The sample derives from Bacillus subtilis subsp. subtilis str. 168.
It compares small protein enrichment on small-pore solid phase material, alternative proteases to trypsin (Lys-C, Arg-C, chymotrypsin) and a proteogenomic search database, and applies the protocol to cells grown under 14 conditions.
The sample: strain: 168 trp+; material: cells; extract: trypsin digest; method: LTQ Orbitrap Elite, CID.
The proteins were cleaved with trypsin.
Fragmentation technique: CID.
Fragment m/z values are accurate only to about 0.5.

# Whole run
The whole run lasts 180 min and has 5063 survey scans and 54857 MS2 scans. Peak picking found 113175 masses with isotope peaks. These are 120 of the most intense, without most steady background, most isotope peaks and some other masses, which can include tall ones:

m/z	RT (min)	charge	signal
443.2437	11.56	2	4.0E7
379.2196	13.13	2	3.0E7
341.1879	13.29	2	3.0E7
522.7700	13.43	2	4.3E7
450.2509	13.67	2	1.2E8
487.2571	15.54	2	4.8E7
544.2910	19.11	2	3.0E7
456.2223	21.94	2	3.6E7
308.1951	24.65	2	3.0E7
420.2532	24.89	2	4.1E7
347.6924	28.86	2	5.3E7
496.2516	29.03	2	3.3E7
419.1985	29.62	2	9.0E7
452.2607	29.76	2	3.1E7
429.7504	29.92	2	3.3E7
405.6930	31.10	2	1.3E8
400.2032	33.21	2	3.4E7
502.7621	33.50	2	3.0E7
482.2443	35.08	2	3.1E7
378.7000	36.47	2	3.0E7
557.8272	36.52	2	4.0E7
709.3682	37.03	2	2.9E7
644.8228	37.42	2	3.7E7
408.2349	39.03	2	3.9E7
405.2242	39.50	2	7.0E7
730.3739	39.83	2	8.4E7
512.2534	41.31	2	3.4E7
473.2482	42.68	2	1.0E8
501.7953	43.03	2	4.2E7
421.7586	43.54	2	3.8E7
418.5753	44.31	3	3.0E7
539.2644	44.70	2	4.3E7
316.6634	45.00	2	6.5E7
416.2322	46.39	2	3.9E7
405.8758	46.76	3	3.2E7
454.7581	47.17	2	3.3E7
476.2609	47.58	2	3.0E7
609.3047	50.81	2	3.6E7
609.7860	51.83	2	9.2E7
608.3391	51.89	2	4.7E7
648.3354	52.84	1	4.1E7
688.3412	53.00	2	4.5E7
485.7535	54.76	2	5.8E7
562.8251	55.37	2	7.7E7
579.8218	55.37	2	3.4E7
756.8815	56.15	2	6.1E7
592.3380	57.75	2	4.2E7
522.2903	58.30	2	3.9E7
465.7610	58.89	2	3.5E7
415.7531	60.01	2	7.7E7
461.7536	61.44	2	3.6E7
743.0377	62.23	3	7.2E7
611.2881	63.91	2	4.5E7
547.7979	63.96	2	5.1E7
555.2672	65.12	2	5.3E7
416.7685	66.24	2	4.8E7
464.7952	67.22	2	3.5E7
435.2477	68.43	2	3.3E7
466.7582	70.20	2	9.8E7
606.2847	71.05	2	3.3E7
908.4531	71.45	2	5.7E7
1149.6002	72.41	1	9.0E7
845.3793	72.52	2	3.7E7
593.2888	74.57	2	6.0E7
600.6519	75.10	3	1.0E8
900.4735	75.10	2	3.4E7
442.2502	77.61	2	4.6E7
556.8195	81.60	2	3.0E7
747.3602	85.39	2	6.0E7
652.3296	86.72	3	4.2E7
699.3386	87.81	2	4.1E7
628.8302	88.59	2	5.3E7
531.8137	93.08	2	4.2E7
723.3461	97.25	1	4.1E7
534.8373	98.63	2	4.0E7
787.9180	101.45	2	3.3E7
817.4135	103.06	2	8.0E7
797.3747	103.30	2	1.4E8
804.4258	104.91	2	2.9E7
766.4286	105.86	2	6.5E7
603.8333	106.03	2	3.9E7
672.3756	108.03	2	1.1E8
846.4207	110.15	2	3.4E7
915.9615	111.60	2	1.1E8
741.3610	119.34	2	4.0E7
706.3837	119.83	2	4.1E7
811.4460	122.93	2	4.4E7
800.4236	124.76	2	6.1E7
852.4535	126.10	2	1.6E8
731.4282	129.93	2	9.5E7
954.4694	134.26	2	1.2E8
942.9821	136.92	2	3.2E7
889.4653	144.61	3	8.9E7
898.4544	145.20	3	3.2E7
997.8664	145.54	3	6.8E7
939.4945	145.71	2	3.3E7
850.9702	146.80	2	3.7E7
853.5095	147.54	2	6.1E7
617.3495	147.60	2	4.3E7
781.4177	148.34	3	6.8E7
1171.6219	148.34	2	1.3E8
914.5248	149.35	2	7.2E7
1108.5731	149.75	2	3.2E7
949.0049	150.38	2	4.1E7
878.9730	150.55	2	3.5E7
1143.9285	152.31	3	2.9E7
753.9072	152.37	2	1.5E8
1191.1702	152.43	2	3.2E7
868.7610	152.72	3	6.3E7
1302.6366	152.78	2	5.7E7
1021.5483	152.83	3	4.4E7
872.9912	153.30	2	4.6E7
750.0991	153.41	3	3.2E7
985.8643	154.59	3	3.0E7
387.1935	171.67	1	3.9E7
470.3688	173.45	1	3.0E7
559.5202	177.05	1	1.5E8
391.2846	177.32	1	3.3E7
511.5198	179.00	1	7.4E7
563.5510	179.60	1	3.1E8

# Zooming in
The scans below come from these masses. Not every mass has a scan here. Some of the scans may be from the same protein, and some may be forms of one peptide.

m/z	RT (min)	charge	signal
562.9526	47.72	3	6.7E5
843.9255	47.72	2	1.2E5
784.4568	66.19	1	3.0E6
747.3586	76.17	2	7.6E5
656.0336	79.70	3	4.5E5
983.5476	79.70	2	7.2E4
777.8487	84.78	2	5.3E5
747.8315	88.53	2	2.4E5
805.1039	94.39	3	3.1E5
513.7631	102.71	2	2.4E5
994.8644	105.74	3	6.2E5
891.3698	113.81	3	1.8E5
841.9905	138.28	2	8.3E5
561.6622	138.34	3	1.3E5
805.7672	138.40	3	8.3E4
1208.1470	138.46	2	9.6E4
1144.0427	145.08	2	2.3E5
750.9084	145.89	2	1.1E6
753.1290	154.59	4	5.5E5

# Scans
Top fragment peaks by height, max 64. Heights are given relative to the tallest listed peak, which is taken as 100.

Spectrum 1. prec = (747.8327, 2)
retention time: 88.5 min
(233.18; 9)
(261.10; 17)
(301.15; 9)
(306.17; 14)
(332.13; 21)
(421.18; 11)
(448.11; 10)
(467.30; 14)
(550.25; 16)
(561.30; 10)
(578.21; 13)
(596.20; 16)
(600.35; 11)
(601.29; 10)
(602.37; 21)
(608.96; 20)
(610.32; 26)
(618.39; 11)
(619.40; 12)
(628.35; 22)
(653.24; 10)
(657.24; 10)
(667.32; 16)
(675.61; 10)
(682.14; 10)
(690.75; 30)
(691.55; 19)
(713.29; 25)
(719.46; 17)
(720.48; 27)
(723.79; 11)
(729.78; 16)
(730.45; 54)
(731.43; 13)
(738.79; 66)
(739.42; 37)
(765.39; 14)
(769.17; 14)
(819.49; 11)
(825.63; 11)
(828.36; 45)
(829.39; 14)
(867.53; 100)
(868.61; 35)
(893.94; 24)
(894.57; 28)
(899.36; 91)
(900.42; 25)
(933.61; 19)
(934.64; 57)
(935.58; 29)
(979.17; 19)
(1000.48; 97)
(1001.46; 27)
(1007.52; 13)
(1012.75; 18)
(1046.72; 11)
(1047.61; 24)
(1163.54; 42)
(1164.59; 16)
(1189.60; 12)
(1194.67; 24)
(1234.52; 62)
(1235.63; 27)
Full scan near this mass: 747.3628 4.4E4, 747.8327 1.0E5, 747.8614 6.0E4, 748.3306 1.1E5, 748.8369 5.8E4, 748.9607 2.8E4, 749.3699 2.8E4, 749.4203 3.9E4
Matched peaks:
306.17: y2 +MR
421.18: y3 +D
550.25: y4 +E
713.29: y5 +Y
828.36: y6 +D
899.36: y7 +A
1000.48: y8 +T
1163.54: y9 +Y
1234.52: y10 +A
261.10: b2 +LF
332.13: b3 +A
596.20: b5 +YT
667.32: b6 +A
1189.60: b10
233.18: a2
467.30: a4
738.79: precursor-H2O^2
829.39: y6 13C
900.42: y7 13C
1001.46: y8 13C
1164.59: y9 13C
1235.63: y10 13C
First choice: LFAYTADYEDMR - confident, 99%

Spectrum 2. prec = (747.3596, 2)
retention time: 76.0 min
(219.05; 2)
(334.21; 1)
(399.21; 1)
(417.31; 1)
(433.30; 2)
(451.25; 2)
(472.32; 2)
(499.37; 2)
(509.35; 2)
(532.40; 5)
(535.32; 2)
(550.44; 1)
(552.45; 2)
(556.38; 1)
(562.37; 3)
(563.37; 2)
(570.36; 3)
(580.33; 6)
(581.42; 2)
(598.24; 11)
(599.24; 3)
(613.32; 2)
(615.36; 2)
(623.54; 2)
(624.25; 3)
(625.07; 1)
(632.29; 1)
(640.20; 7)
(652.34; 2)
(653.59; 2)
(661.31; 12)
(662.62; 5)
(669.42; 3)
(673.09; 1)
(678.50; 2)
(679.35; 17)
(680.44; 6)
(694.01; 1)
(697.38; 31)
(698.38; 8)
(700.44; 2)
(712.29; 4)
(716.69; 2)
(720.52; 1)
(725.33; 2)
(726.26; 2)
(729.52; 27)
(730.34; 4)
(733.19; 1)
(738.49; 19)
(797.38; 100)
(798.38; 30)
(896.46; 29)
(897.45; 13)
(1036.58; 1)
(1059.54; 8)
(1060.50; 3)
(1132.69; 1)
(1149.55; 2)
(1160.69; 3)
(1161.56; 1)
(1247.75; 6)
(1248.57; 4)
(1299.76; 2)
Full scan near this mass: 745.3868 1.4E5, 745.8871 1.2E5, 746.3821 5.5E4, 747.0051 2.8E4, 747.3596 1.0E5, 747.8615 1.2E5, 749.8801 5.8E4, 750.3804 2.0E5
Matched peaks:
613.32: y5
700.44: y6 +S
797.38: y7 +P
896.46: y8 +V
1059.54: y9 +Y
1160.69: y10 +T
624.25: y11^2 +S
598.24: b5
697.38: b6 +V
451.25: y3-H2O
615.36: y11-H2O^2
580.33: b5-H2O
679.35: b6-H2O
570.36: a5
669.42: a6
738.49: precursor-H2O^2
581.42: b5-H2O 13C
599.24: b5 13C
680.44: b6-H2O 13C
698.38: b6 13C
798.38: y7 13C
897.45: y8 13C
1060.50: y9 13C
1161.56: y10 13C
First choice: VFSTYVPSGSMYR - confident, 99%

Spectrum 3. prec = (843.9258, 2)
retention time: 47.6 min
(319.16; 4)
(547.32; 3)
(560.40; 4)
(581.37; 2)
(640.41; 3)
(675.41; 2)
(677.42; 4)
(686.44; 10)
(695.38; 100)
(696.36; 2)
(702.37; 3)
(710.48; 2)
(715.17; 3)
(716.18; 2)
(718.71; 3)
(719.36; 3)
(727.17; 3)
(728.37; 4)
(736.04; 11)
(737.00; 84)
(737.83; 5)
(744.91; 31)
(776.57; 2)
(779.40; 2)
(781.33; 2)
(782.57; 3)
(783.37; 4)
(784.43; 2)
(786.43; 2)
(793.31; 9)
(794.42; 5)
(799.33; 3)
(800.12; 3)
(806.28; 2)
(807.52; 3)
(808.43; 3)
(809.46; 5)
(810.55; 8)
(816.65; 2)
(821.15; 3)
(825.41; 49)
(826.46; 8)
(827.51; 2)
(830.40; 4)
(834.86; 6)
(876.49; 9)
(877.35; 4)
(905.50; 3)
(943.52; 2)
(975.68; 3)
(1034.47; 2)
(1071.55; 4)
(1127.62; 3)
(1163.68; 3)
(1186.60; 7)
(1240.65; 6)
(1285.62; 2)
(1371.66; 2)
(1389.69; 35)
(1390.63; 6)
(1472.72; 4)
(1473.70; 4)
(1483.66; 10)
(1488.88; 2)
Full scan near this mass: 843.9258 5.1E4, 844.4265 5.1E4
Matched peaks:
319.16: y3 +N[+0.9840]GK
560.40: y5 +IK
675.41: y6 +D
776.57: y7 +T
905.50: y8 +E
1034.47: y9 +E
1163.68: y10 +E
1389.69: y12 +PE
695.38: y12^2
1488.88: y13 +V
744.91: y13^2
782.57: b7
1127.62: b10 +ETD
1240.65: b11 +I
1483.66: b13 +KN[+0.9840]
1371.66: y12-H2O
686.44: y12-H2O^2
736.04: y13-H2O^2
1390.63: y12 13C
First choice: VVVPEEEETDIKN[+0.9840]GK - confident, 98%

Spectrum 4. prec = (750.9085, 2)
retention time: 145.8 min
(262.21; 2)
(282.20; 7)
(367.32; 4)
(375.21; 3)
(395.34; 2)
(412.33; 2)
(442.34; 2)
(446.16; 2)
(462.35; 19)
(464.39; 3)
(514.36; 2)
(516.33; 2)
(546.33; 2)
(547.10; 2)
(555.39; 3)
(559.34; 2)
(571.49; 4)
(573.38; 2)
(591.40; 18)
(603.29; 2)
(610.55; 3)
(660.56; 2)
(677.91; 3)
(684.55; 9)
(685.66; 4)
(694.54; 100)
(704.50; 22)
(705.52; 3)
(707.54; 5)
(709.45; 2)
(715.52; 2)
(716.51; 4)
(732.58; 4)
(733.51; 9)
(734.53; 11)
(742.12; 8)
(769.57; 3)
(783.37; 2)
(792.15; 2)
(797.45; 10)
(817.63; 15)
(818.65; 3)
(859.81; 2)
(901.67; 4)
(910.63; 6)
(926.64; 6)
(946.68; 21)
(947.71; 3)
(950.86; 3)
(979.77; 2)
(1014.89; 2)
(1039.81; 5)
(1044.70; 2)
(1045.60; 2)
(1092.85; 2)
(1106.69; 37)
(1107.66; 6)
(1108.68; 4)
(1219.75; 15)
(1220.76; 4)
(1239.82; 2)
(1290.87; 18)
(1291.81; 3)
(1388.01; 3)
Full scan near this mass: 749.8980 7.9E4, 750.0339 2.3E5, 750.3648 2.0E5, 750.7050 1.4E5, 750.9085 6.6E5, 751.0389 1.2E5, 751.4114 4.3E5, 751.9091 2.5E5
Matched peaks:
262.21: y2 +SR
375.21: y3 +I
462.35: y4 +S
591.40: y5 +E
704.50: y6 +L
817.63: y7 +L
946.68: y8 +E
1106.69: y9 +C[+57.0215]
1219.75: y10 +L
610.55: y10^2
1290.87: y11 +A
694.54: y12^2 +P
282.20: b3 +IPA
395.34: b4 +L
555.39: b5 +C[+57.0215]
684.55: b6 +E
797.45: b7 +L
910.63: b8 +L
1039.81: b9 +E
1239.82: b11 +SI
573.38: y5-H2O
367.32: a4
769.57: a7
742.12: precursor-H2O^2
685.66: b6 13C
705.52: y6 13C
818.65: y7 13C
947.71: y8 13C
1107.66: y9 13C
1220.76: y10 13C
1291.81: y11 13C
First choice: IPALC[+57.0215]ELLESISR - confident, 99%

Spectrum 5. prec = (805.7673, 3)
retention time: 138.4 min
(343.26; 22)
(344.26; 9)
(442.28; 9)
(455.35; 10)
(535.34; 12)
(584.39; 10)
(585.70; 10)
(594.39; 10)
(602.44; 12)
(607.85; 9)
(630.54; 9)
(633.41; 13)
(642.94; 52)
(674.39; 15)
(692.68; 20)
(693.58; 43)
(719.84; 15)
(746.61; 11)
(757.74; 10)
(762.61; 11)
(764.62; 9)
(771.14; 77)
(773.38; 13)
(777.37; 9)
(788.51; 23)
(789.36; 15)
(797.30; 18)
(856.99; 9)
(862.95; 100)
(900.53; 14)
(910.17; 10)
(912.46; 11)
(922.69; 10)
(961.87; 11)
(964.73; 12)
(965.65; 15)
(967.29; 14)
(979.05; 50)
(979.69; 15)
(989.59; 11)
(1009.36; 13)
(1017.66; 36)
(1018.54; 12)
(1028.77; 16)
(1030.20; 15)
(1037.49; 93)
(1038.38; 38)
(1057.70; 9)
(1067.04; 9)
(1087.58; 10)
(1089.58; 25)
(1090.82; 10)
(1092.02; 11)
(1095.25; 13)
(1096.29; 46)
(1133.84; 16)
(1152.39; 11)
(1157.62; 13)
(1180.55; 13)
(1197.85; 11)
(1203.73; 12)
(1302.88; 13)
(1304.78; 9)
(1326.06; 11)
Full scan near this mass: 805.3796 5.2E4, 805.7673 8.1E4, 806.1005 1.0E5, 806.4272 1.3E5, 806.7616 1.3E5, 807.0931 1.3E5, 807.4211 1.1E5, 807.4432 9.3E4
Matched peaks:
442.28: y4
777.37: y15^2
1089.58: b9
343.26: y3 or b3
1037.49: y19^2 or b19^2
First choice: QTLMPYEIIIVNDAGESVVPVK - leaning, 70%; another sequence or form - doubtful, 30%

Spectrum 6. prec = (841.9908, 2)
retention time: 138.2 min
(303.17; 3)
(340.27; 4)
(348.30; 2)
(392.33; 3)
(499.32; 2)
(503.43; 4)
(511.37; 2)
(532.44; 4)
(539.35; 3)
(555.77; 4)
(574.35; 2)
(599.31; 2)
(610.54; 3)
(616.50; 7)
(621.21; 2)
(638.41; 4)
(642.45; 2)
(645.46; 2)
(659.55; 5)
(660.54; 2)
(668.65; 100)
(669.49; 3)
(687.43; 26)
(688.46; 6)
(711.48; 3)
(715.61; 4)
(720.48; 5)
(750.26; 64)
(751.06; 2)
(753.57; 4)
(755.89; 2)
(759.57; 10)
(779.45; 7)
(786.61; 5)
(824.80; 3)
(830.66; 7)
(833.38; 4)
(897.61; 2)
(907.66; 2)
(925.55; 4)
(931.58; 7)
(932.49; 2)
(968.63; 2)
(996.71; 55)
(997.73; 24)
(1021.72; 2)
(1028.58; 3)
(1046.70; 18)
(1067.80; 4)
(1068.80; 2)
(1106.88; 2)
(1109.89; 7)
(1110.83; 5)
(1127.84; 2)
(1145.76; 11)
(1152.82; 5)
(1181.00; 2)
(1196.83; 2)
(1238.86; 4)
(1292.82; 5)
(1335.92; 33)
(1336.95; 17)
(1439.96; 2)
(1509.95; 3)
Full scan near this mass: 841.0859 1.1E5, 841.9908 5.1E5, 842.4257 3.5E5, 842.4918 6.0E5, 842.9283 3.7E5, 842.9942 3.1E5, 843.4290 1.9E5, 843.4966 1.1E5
Matched peaks:
503.43: y4
616.50: y5 +I
715.61: y6 +V
786.61: y7 +A
996.71: y9 +PI
1109.89: y10 +L
1238.86: y11 +E
1335.92: y12 +P
668.65: y12^2
750.26: y13^2 +Y
348.30: b3 +ALY
574.35: b5 +PE
687.43: b6 +L
897.61: b8 +PI
968.63: b9 +A
1067.80: b10 +V
1152.82: a11
688.46: b6 13C
997.73: y9 13C
1068.80: b10 13C
1110.83: y10 13C
1336.95: y12 13C
First choice: ALYPELPIAVINLEK - confident, 99%

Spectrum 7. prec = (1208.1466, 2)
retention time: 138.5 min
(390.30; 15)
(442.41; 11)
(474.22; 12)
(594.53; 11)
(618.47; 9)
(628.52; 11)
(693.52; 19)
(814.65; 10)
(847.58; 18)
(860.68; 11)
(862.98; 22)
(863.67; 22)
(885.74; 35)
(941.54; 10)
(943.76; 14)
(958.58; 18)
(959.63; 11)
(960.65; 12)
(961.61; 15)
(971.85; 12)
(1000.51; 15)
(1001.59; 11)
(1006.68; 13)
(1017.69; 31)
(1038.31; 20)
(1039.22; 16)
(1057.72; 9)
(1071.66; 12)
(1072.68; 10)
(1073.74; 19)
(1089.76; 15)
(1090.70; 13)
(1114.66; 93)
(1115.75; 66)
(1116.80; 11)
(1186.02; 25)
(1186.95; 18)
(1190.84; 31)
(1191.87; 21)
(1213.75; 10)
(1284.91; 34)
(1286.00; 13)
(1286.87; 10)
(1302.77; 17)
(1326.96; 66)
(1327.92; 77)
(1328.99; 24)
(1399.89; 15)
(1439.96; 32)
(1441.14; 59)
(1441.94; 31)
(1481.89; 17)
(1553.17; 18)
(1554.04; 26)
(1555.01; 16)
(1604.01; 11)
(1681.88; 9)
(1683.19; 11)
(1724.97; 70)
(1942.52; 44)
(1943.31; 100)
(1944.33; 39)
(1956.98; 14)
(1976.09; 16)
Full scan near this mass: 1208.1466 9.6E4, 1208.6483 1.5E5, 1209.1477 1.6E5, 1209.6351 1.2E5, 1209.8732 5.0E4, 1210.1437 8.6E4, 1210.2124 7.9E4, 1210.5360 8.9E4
Matched peaks:
442.41: y4
628.52: y6 +SV
814.65: y8 +GE
885.74: y9 +A
1000.51: y10 +D
1114.66: y11 +N
1213.75: y12 +V
1326.96: y13 +I
1439.96: y14 +I
1553.17: y15 +I
1942.52: y18 +PYE
971.85: y18^2
474.22: b4
863.67: b7 +PYE
1089.76: b9 +II
958.58: b8-H2O
1071.66: b9-H2O
1186.02: b10-NH3
1284.91: b11-NH3
1001.59: y10 13C
1090.70: b9 13C
1115.75: y11 13C
1186.95: b10-NH3 13C
1286.00: b11-NH3 13C
First choice: QTLMPYEIIIVNDAGESVVPVK - confident, 99%

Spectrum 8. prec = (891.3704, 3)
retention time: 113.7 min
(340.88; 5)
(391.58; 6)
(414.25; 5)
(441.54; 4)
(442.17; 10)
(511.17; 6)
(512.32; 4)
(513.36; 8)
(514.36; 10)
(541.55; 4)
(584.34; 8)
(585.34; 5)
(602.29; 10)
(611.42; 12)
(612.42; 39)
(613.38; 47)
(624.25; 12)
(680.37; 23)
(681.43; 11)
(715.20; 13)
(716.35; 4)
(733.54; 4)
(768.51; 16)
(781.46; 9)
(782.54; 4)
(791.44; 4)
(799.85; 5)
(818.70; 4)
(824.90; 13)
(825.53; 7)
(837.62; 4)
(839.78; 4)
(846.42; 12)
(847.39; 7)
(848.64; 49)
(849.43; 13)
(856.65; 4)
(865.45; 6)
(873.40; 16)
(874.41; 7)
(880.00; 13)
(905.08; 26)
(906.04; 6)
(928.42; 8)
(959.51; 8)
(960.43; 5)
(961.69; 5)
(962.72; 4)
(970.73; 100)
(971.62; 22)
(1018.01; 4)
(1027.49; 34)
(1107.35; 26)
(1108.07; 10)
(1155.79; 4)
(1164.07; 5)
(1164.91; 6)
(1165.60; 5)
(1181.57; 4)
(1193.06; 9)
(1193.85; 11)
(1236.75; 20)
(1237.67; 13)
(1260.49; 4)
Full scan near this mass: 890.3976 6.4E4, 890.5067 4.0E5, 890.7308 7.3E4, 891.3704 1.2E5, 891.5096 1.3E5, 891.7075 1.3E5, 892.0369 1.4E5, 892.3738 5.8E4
Matched peaks:
680.37: y6
340.88: y6^2
781.46: y7 +T
928.42: y8 +F
768.51: y13^2
905.08: y15^2 +LC[+57.0215]
970.73: y16^2 +M
1107.35: y18^2 +C[+57.0215]I
1193.06: y20^2 +GD
1236.75: y21^2 +S
824.90: y21^3
442.17: b5-H2O
602.29: b6-H2O
715.20: b7-H2O
846.42: b8-H2O
959.51: b9-H2O
848.64: y14^2 or y22^3
681.43: y6 13C
716.35: b7-H2O 13C
782.54: y7 13C
847.39: b8-H2O 13C
960.43: b9-H2O 13C
First choice: EASGDC[+57.0215]IMLC[+57.0215]DDDDFFTPGHIEK - confident, 99%

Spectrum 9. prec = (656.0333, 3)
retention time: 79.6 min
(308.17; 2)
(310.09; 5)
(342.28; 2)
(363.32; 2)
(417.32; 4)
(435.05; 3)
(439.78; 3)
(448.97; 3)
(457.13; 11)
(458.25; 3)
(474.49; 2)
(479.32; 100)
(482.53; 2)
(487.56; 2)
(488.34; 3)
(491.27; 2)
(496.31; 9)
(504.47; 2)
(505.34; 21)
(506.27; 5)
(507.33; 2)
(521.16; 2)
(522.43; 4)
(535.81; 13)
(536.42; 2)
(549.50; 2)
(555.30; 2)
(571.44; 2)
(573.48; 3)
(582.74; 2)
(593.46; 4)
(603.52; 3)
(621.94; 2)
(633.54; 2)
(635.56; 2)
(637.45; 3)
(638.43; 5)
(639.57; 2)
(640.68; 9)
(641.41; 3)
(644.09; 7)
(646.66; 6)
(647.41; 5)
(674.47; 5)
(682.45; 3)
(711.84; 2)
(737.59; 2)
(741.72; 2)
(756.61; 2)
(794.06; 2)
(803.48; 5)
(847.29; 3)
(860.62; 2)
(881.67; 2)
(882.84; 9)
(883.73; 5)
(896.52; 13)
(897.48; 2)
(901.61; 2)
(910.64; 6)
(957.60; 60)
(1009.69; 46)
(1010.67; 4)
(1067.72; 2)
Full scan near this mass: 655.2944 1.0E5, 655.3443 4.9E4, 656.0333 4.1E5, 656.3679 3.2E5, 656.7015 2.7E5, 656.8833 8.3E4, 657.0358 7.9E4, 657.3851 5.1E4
Matched peaks:
603.52: y5
674.47: y6 +A
803.48: y7 +E
860.62: y8 +G
957.60: y9 +P
479.32: y9^2
535.81: y10^2 +L
640.68: y12^2 +PL
488.34: b6
896.52: b10
448.97: b10^2
1009.69: b11 +L
505.34: b11^2
496.31: b11-H2O^2
897.48: b10 13C
1010.67: b11 13C
First choice: AGSGSKPTPLLPGEAETILK - confident, 99%

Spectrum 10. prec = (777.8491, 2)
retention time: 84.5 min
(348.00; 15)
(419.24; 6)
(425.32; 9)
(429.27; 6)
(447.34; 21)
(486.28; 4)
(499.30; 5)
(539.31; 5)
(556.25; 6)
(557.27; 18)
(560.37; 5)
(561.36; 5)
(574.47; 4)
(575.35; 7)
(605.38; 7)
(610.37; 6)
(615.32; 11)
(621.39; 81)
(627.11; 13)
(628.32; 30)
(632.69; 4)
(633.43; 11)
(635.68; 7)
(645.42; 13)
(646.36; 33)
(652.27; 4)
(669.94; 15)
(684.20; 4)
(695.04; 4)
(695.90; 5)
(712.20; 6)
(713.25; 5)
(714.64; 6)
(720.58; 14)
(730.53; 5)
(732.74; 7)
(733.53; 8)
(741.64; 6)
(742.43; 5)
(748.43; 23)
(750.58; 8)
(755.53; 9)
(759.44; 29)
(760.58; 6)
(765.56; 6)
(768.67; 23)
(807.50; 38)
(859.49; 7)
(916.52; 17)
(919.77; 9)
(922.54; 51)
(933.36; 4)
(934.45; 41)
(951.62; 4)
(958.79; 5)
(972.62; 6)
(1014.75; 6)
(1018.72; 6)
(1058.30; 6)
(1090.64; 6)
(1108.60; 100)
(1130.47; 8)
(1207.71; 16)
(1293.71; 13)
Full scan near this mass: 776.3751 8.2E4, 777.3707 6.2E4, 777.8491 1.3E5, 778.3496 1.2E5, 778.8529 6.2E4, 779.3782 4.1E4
Matched peaks:
425.32: y3 +YSR
621.39: y5 +PV
750.58: y6 +E
807.50: y7 +G
922.54: y8 +D
1108.60: y9 +W
1207.71: y10 +V
669.94: y11^2 +M
447.34: b4
633.43: b5 +W
748.43: b6 +D
934.45: b8 +GE
1130.47: b10 +PV
1293.71: b11 +Y
733.53: y6-NH3
1090.64: y9-H2O
429.27: b4-H2O
615.32: b5-H2O
730.53: b6-H2O
916.52: b8-H2O
419.24: a4
605.38: a5
First choice: SEMVWDGEPVYSR - confident, 99%

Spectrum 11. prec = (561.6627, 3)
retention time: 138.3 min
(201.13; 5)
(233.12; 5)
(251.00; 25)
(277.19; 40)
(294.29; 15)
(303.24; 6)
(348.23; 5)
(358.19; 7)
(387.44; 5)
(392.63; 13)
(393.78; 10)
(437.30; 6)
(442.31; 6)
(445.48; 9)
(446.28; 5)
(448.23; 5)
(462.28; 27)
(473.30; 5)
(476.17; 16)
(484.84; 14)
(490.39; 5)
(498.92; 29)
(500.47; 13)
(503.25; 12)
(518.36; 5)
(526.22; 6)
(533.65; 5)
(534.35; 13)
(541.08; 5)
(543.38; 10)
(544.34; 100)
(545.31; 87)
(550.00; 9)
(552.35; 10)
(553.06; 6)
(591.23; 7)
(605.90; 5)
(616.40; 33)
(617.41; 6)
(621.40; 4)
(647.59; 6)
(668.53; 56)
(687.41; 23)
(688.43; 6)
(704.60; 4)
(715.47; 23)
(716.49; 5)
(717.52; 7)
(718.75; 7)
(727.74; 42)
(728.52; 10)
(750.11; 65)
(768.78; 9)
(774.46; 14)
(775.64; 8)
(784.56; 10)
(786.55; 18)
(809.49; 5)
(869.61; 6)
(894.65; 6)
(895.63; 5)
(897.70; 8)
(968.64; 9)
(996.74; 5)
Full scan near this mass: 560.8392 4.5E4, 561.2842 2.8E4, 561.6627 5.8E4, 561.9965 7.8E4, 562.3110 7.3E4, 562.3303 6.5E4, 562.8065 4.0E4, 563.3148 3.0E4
The same neutral mass as scan 6, in a different charge state and at about the same time. Recurring here: that scan's b9, y4, y5, y6, y7, y9, y12^2 and y13^2.
Matched peaks:
503.25: y4
616.40: y5 +I
715.47: y6 +V
786.55: y7 +A
996.74: y9 +PI
498.92: y9^2
668.53: y12^2 +PEL
750.11: y13^2 +Y
348.23: b3 +ALY
687.41: b6 +PEL
784.56: b7 +P
392.63: b7^2
968.64: b9 +IA
484.84: b9^2
534.35: b10^2 +V
704.60: b13^2 +INL
768.78: b14^2 +E
617.41: y5 13C
688.43: b6 13C
716.49: y6 13C
First choice: ALYPELPIAVINLEK - confident, 99%

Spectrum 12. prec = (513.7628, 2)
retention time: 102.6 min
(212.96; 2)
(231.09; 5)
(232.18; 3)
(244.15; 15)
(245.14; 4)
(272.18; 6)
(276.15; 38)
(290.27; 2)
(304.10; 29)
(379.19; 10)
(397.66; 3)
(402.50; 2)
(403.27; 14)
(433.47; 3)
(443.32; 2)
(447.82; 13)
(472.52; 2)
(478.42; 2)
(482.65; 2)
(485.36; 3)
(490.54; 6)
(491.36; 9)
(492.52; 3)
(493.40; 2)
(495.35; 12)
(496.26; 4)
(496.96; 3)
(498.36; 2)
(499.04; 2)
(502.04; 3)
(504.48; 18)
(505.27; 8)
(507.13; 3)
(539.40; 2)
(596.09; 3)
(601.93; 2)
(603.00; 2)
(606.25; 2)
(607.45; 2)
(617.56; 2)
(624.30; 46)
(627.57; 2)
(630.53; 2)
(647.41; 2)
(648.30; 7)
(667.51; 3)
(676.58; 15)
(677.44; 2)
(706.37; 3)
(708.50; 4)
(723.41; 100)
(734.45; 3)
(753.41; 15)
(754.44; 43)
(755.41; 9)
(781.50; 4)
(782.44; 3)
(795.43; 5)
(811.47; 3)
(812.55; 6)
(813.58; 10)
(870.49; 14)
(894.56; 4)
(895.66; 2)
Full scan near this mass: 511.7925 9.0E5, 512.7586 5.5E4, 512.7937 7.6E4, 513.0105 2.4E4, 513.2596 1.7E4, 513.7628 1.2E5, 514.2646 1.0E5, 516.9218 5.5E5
Matched peaks:
232.18: y2 +GR
379.19: y3 +F
624.30: y5 +NM
723.41: y6 +V
870.49: y7 +F
304.10: b2 +[+57.0215]-VF
403.27: b3 +V
648.30: b5 +NM
795.43: b6 +F
706.37: y6-NH3
276.15: a2
First choice: [+57.0215]-VFVNMFGR - fairly confident, 85%; another sequence or form - doubtful, 15%

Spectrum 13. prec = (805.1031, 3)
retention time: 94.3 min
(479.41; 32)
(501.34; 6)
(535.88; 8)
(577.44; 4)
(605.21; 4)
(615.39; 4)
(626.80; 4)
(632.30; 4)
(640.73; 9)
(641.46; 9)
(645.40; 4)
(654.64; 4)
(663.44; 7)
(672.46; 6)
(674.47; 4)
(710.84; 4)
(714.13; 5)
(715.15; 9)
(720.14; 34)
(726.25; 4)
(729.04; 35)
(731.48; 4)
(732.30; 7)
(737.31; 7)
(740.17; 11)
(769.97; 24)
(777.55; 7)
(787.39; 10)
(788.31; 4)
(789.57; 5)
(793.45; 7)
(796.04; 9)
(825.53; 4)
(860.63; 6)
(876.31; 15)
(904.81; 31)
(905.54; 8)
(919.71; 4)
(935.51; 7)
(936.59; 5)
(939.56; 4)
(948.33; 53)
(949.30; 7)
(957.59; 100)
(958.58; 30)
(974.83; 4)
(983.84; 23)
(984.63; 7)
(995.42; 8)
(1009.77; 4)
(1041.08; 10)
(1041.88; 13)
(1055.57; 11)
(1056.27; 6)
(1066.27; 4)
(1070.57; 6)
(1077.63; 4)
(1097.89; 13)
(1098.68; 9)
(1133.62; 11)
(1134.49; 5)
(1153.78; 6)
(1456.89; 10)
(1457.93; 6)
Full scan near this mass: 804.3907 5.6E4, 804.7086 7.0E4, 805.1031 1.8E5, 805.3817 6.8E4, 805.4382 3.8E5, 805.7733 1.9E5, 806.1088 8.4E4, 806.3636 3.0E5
Compared with scan 9, the neutral mass is about 447.21 Da heavier. The peaks in common include that scan's y6, y8, y9, y9^2, y10^2 and y12^2. Moved by the same mass, divided by the ion's charge: scan 9's b6 to 935.51 (b11 here), b10^2 to 672.46 (b15^2 here), b11 to 1456.89 (b16 here), b11^2 to 729.04 (b16^2 here).
Matched peaks:
674.47: y6
860.63: y8 +GE
957.59: y9 +P
479.41: y9^2
1070.57: y10 +L
535.88: y10^2
640.73: y12^2 +PL
740.17: y14^2 +PT
876.31: y17^2 +GSK
919.71: y18^2 +S
948.33: y19^2 +G
983.84: y20^2 +A
1055.57: y22^2 +GS
935.51: b11
1133.62: b13 +PT
672.46: b15^2 +PL
1456.89: b16 +L
729.04: b16^2
777.55: b17^2 +P
1077.63: b23^2
501.34: b6-H2O
645.40: b8-H2O
720.14: b16-H2O^2 or b9
936.59: b11 13C
958.58: y9 13C
1134.49: b13 13C
1457.93: b16 13C
First choice: GFVGSAGSGSKPTPLLPGEAETILK - confident, 99%

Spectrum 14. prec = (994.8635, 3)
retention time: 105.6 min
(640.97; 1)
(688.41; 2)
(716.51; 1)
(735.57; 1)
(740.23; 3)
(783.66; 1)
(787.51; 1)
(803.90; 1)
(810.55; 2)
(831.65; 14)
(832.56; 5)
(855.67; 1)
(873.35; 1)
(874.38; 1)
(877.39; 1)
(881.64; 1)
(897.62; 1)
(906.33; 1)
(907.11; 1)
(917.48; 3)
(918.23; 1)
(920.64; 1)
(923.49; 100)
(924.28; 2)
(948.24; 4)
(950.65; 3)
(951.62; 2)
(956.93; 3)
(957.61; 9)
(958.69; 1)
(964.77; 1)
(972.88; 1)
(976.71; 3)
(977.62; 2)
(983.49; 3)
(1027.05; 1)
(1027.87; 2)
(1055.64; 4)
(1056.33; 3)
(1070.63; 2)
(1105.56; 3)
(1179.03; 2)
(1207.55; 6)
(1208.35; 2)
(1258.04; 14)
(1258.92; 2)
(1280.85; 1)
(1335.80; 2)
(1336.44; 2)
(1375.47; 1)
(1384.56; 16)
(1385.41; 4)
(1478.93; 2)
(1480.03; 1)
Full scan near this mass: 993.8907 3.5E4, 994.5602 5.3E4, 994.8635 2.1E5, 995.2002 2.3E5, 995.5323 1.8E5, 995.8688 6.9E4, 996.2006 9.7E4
Relative to scan 13, this peptide measures about 569.28 Da heavier. Shared peaks include that scan's y9, y14^2, y20^2 and y22^2.
Matched peaks:
957.61: y9
740.23: y14^2
983.49: y20^2
1055.64: y22^2 +GS
1105.56: y23^2 +V
1207.55: y25^2 +GF
1258.04: y26^2 +T
1384.56: y29^2 +PGV
923.49: y29^3
958.69: y9 13C
First choice: NTPGVTGFVGSAGSGSKPTPLLPGEAETILK - confident, 99%

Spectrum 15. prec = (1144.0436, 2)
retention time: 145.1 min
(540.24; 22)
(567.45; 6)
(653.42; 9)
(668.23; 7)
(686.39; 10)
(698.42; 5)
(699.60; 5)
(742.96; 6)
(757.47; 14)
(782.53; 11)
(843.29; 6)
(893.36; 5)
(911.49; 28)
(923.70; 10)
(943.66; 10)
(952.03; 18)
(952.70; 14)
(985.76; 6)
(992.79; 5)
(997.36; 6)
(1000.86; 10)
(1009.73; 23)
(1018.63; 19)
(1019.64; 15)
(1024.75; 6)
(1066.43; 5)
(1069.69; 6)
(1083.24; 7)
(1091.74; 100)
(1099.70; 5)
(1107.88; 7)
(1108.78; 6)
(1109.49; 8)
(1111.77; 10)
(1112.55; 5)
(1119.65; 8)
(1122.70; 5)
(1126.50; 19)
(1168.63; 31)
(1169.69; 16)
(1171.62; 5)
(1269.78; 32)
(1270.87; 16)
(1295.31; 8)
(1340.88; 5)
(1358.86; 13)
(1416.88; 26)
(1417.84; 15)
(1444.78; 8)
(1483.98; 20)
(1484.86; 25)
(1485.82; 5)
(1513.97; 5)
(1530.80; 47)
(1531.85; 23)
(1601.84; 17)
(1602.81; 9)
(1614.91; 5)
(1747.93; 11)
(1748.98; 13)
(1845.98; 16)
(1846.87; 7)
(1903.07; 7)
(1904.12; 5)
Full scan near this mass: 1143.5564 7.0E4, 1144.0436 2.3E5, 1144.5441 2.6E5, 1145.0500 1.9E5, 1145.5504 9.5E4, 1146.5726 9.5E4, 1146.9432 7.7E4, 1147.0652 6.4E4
Matched peaks:
540.24: y4
653.42: y5 +I
782.53: y6 +E
911.49: y7 +E
1024.75: y8 +I
1111.77: y9 +S
1168.63: y10 +G
1269.78: y11 +T
1416.88: y12 +F
1530.80: y13 +N
1601.84: y14 +A
1748.98: y15 +F
1845.98: y16 +P
923.70: y16^2
1903.07: y17 +G
952.03: y17^2
1009.73: y18^2 +D
686.39: b6
757.47: b7 +A
1018.63: b9 +NF
1119.65: b10 +T
1747.93: b16
1358.86: b13-H2O
1019.64: b9 13C
1169.69: y10 13C
1270.87: y11 13C
1417.84: y12 13C
1531.85: y13 13C
1602.81: y14 13C
1846.87: y16 13C
1904.12: y17 13C
First choice: [+57.0215]-VIDGPFANFTGSIEEIDYDK - leaning, 80%; another sequence or form - doubtful, 20%

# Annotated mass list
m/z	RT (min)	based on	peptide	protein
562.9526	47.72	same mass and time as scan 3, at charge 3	VVVPEEEETDIKN[+0.9840]GK	nusG
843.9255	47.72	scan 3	VVVPEEEETDIKN[+0.9840]GK	nusG
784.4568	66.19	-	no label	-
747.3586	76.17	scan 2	VFSTYVPSGSMYR	ywdF
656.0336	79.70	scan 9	AGSGSKPTPLLPGEAETILK	nusG
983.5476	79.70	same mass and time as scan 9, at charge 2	AGSGSKPTPLLPGEAETILK	nusG
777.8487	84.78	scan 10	SEMVWDGEPVYSR	ywdF
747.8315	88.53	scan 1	LFAYTADYEDMR	ywdF
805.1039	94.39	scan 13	GFVGSAGSGSKPTPLLPGEAETILK	nusG
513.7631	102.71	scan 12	[+57.0215]-VFVNMFGR	nusG
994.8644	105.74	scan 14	NTPGVTGFVGSAGSGSKPTPLLPGEAETILK	nusG
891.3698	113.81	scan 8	EASGDC[+57.0215]IMLC[+57.0215]DDDDFFTPGHIEK	ywdF
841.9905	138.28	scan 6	ALYPELPIAVINLEK	ywdF
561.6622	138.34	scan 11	ALYPELPIAVINLEK	ywdF
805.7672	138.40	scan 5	QTLMPYEIIIVNDAGESVVPVK (uncertain)	ywdF, if the peptide is right
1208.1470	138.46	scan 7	QTLMPYEIIIVNDAGESVVPVK	ywdF
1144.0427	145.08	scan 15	[+57.0215]-VIDGPFANFTGSIEEIDYDK (uncertain)	nusG, if the peptide is right
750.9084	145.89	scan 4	IPALC[+57.0215]ELLESISR	ywdF
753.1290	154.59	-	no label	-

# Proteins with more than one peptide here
- Scans 1, 2, 4, 6, 7, 8, 10 and 11: 7 peptides of Uncharacterized glycosyltransferase YwdF (ywdF, P39614). These scans cover residues 13-62, 76-98, 132-156 and 252-264 of its 268 residues. Scan 5 may belong here too.
- Scans 3, 9, 12, 13 and 14: 5 peptides of Transcription termination/antitermination protein NusG (nusG, Q06795). These scans cover residues 38-52, 81-111 and 156-163 of its 177 residues. Scan 15 may belong here too.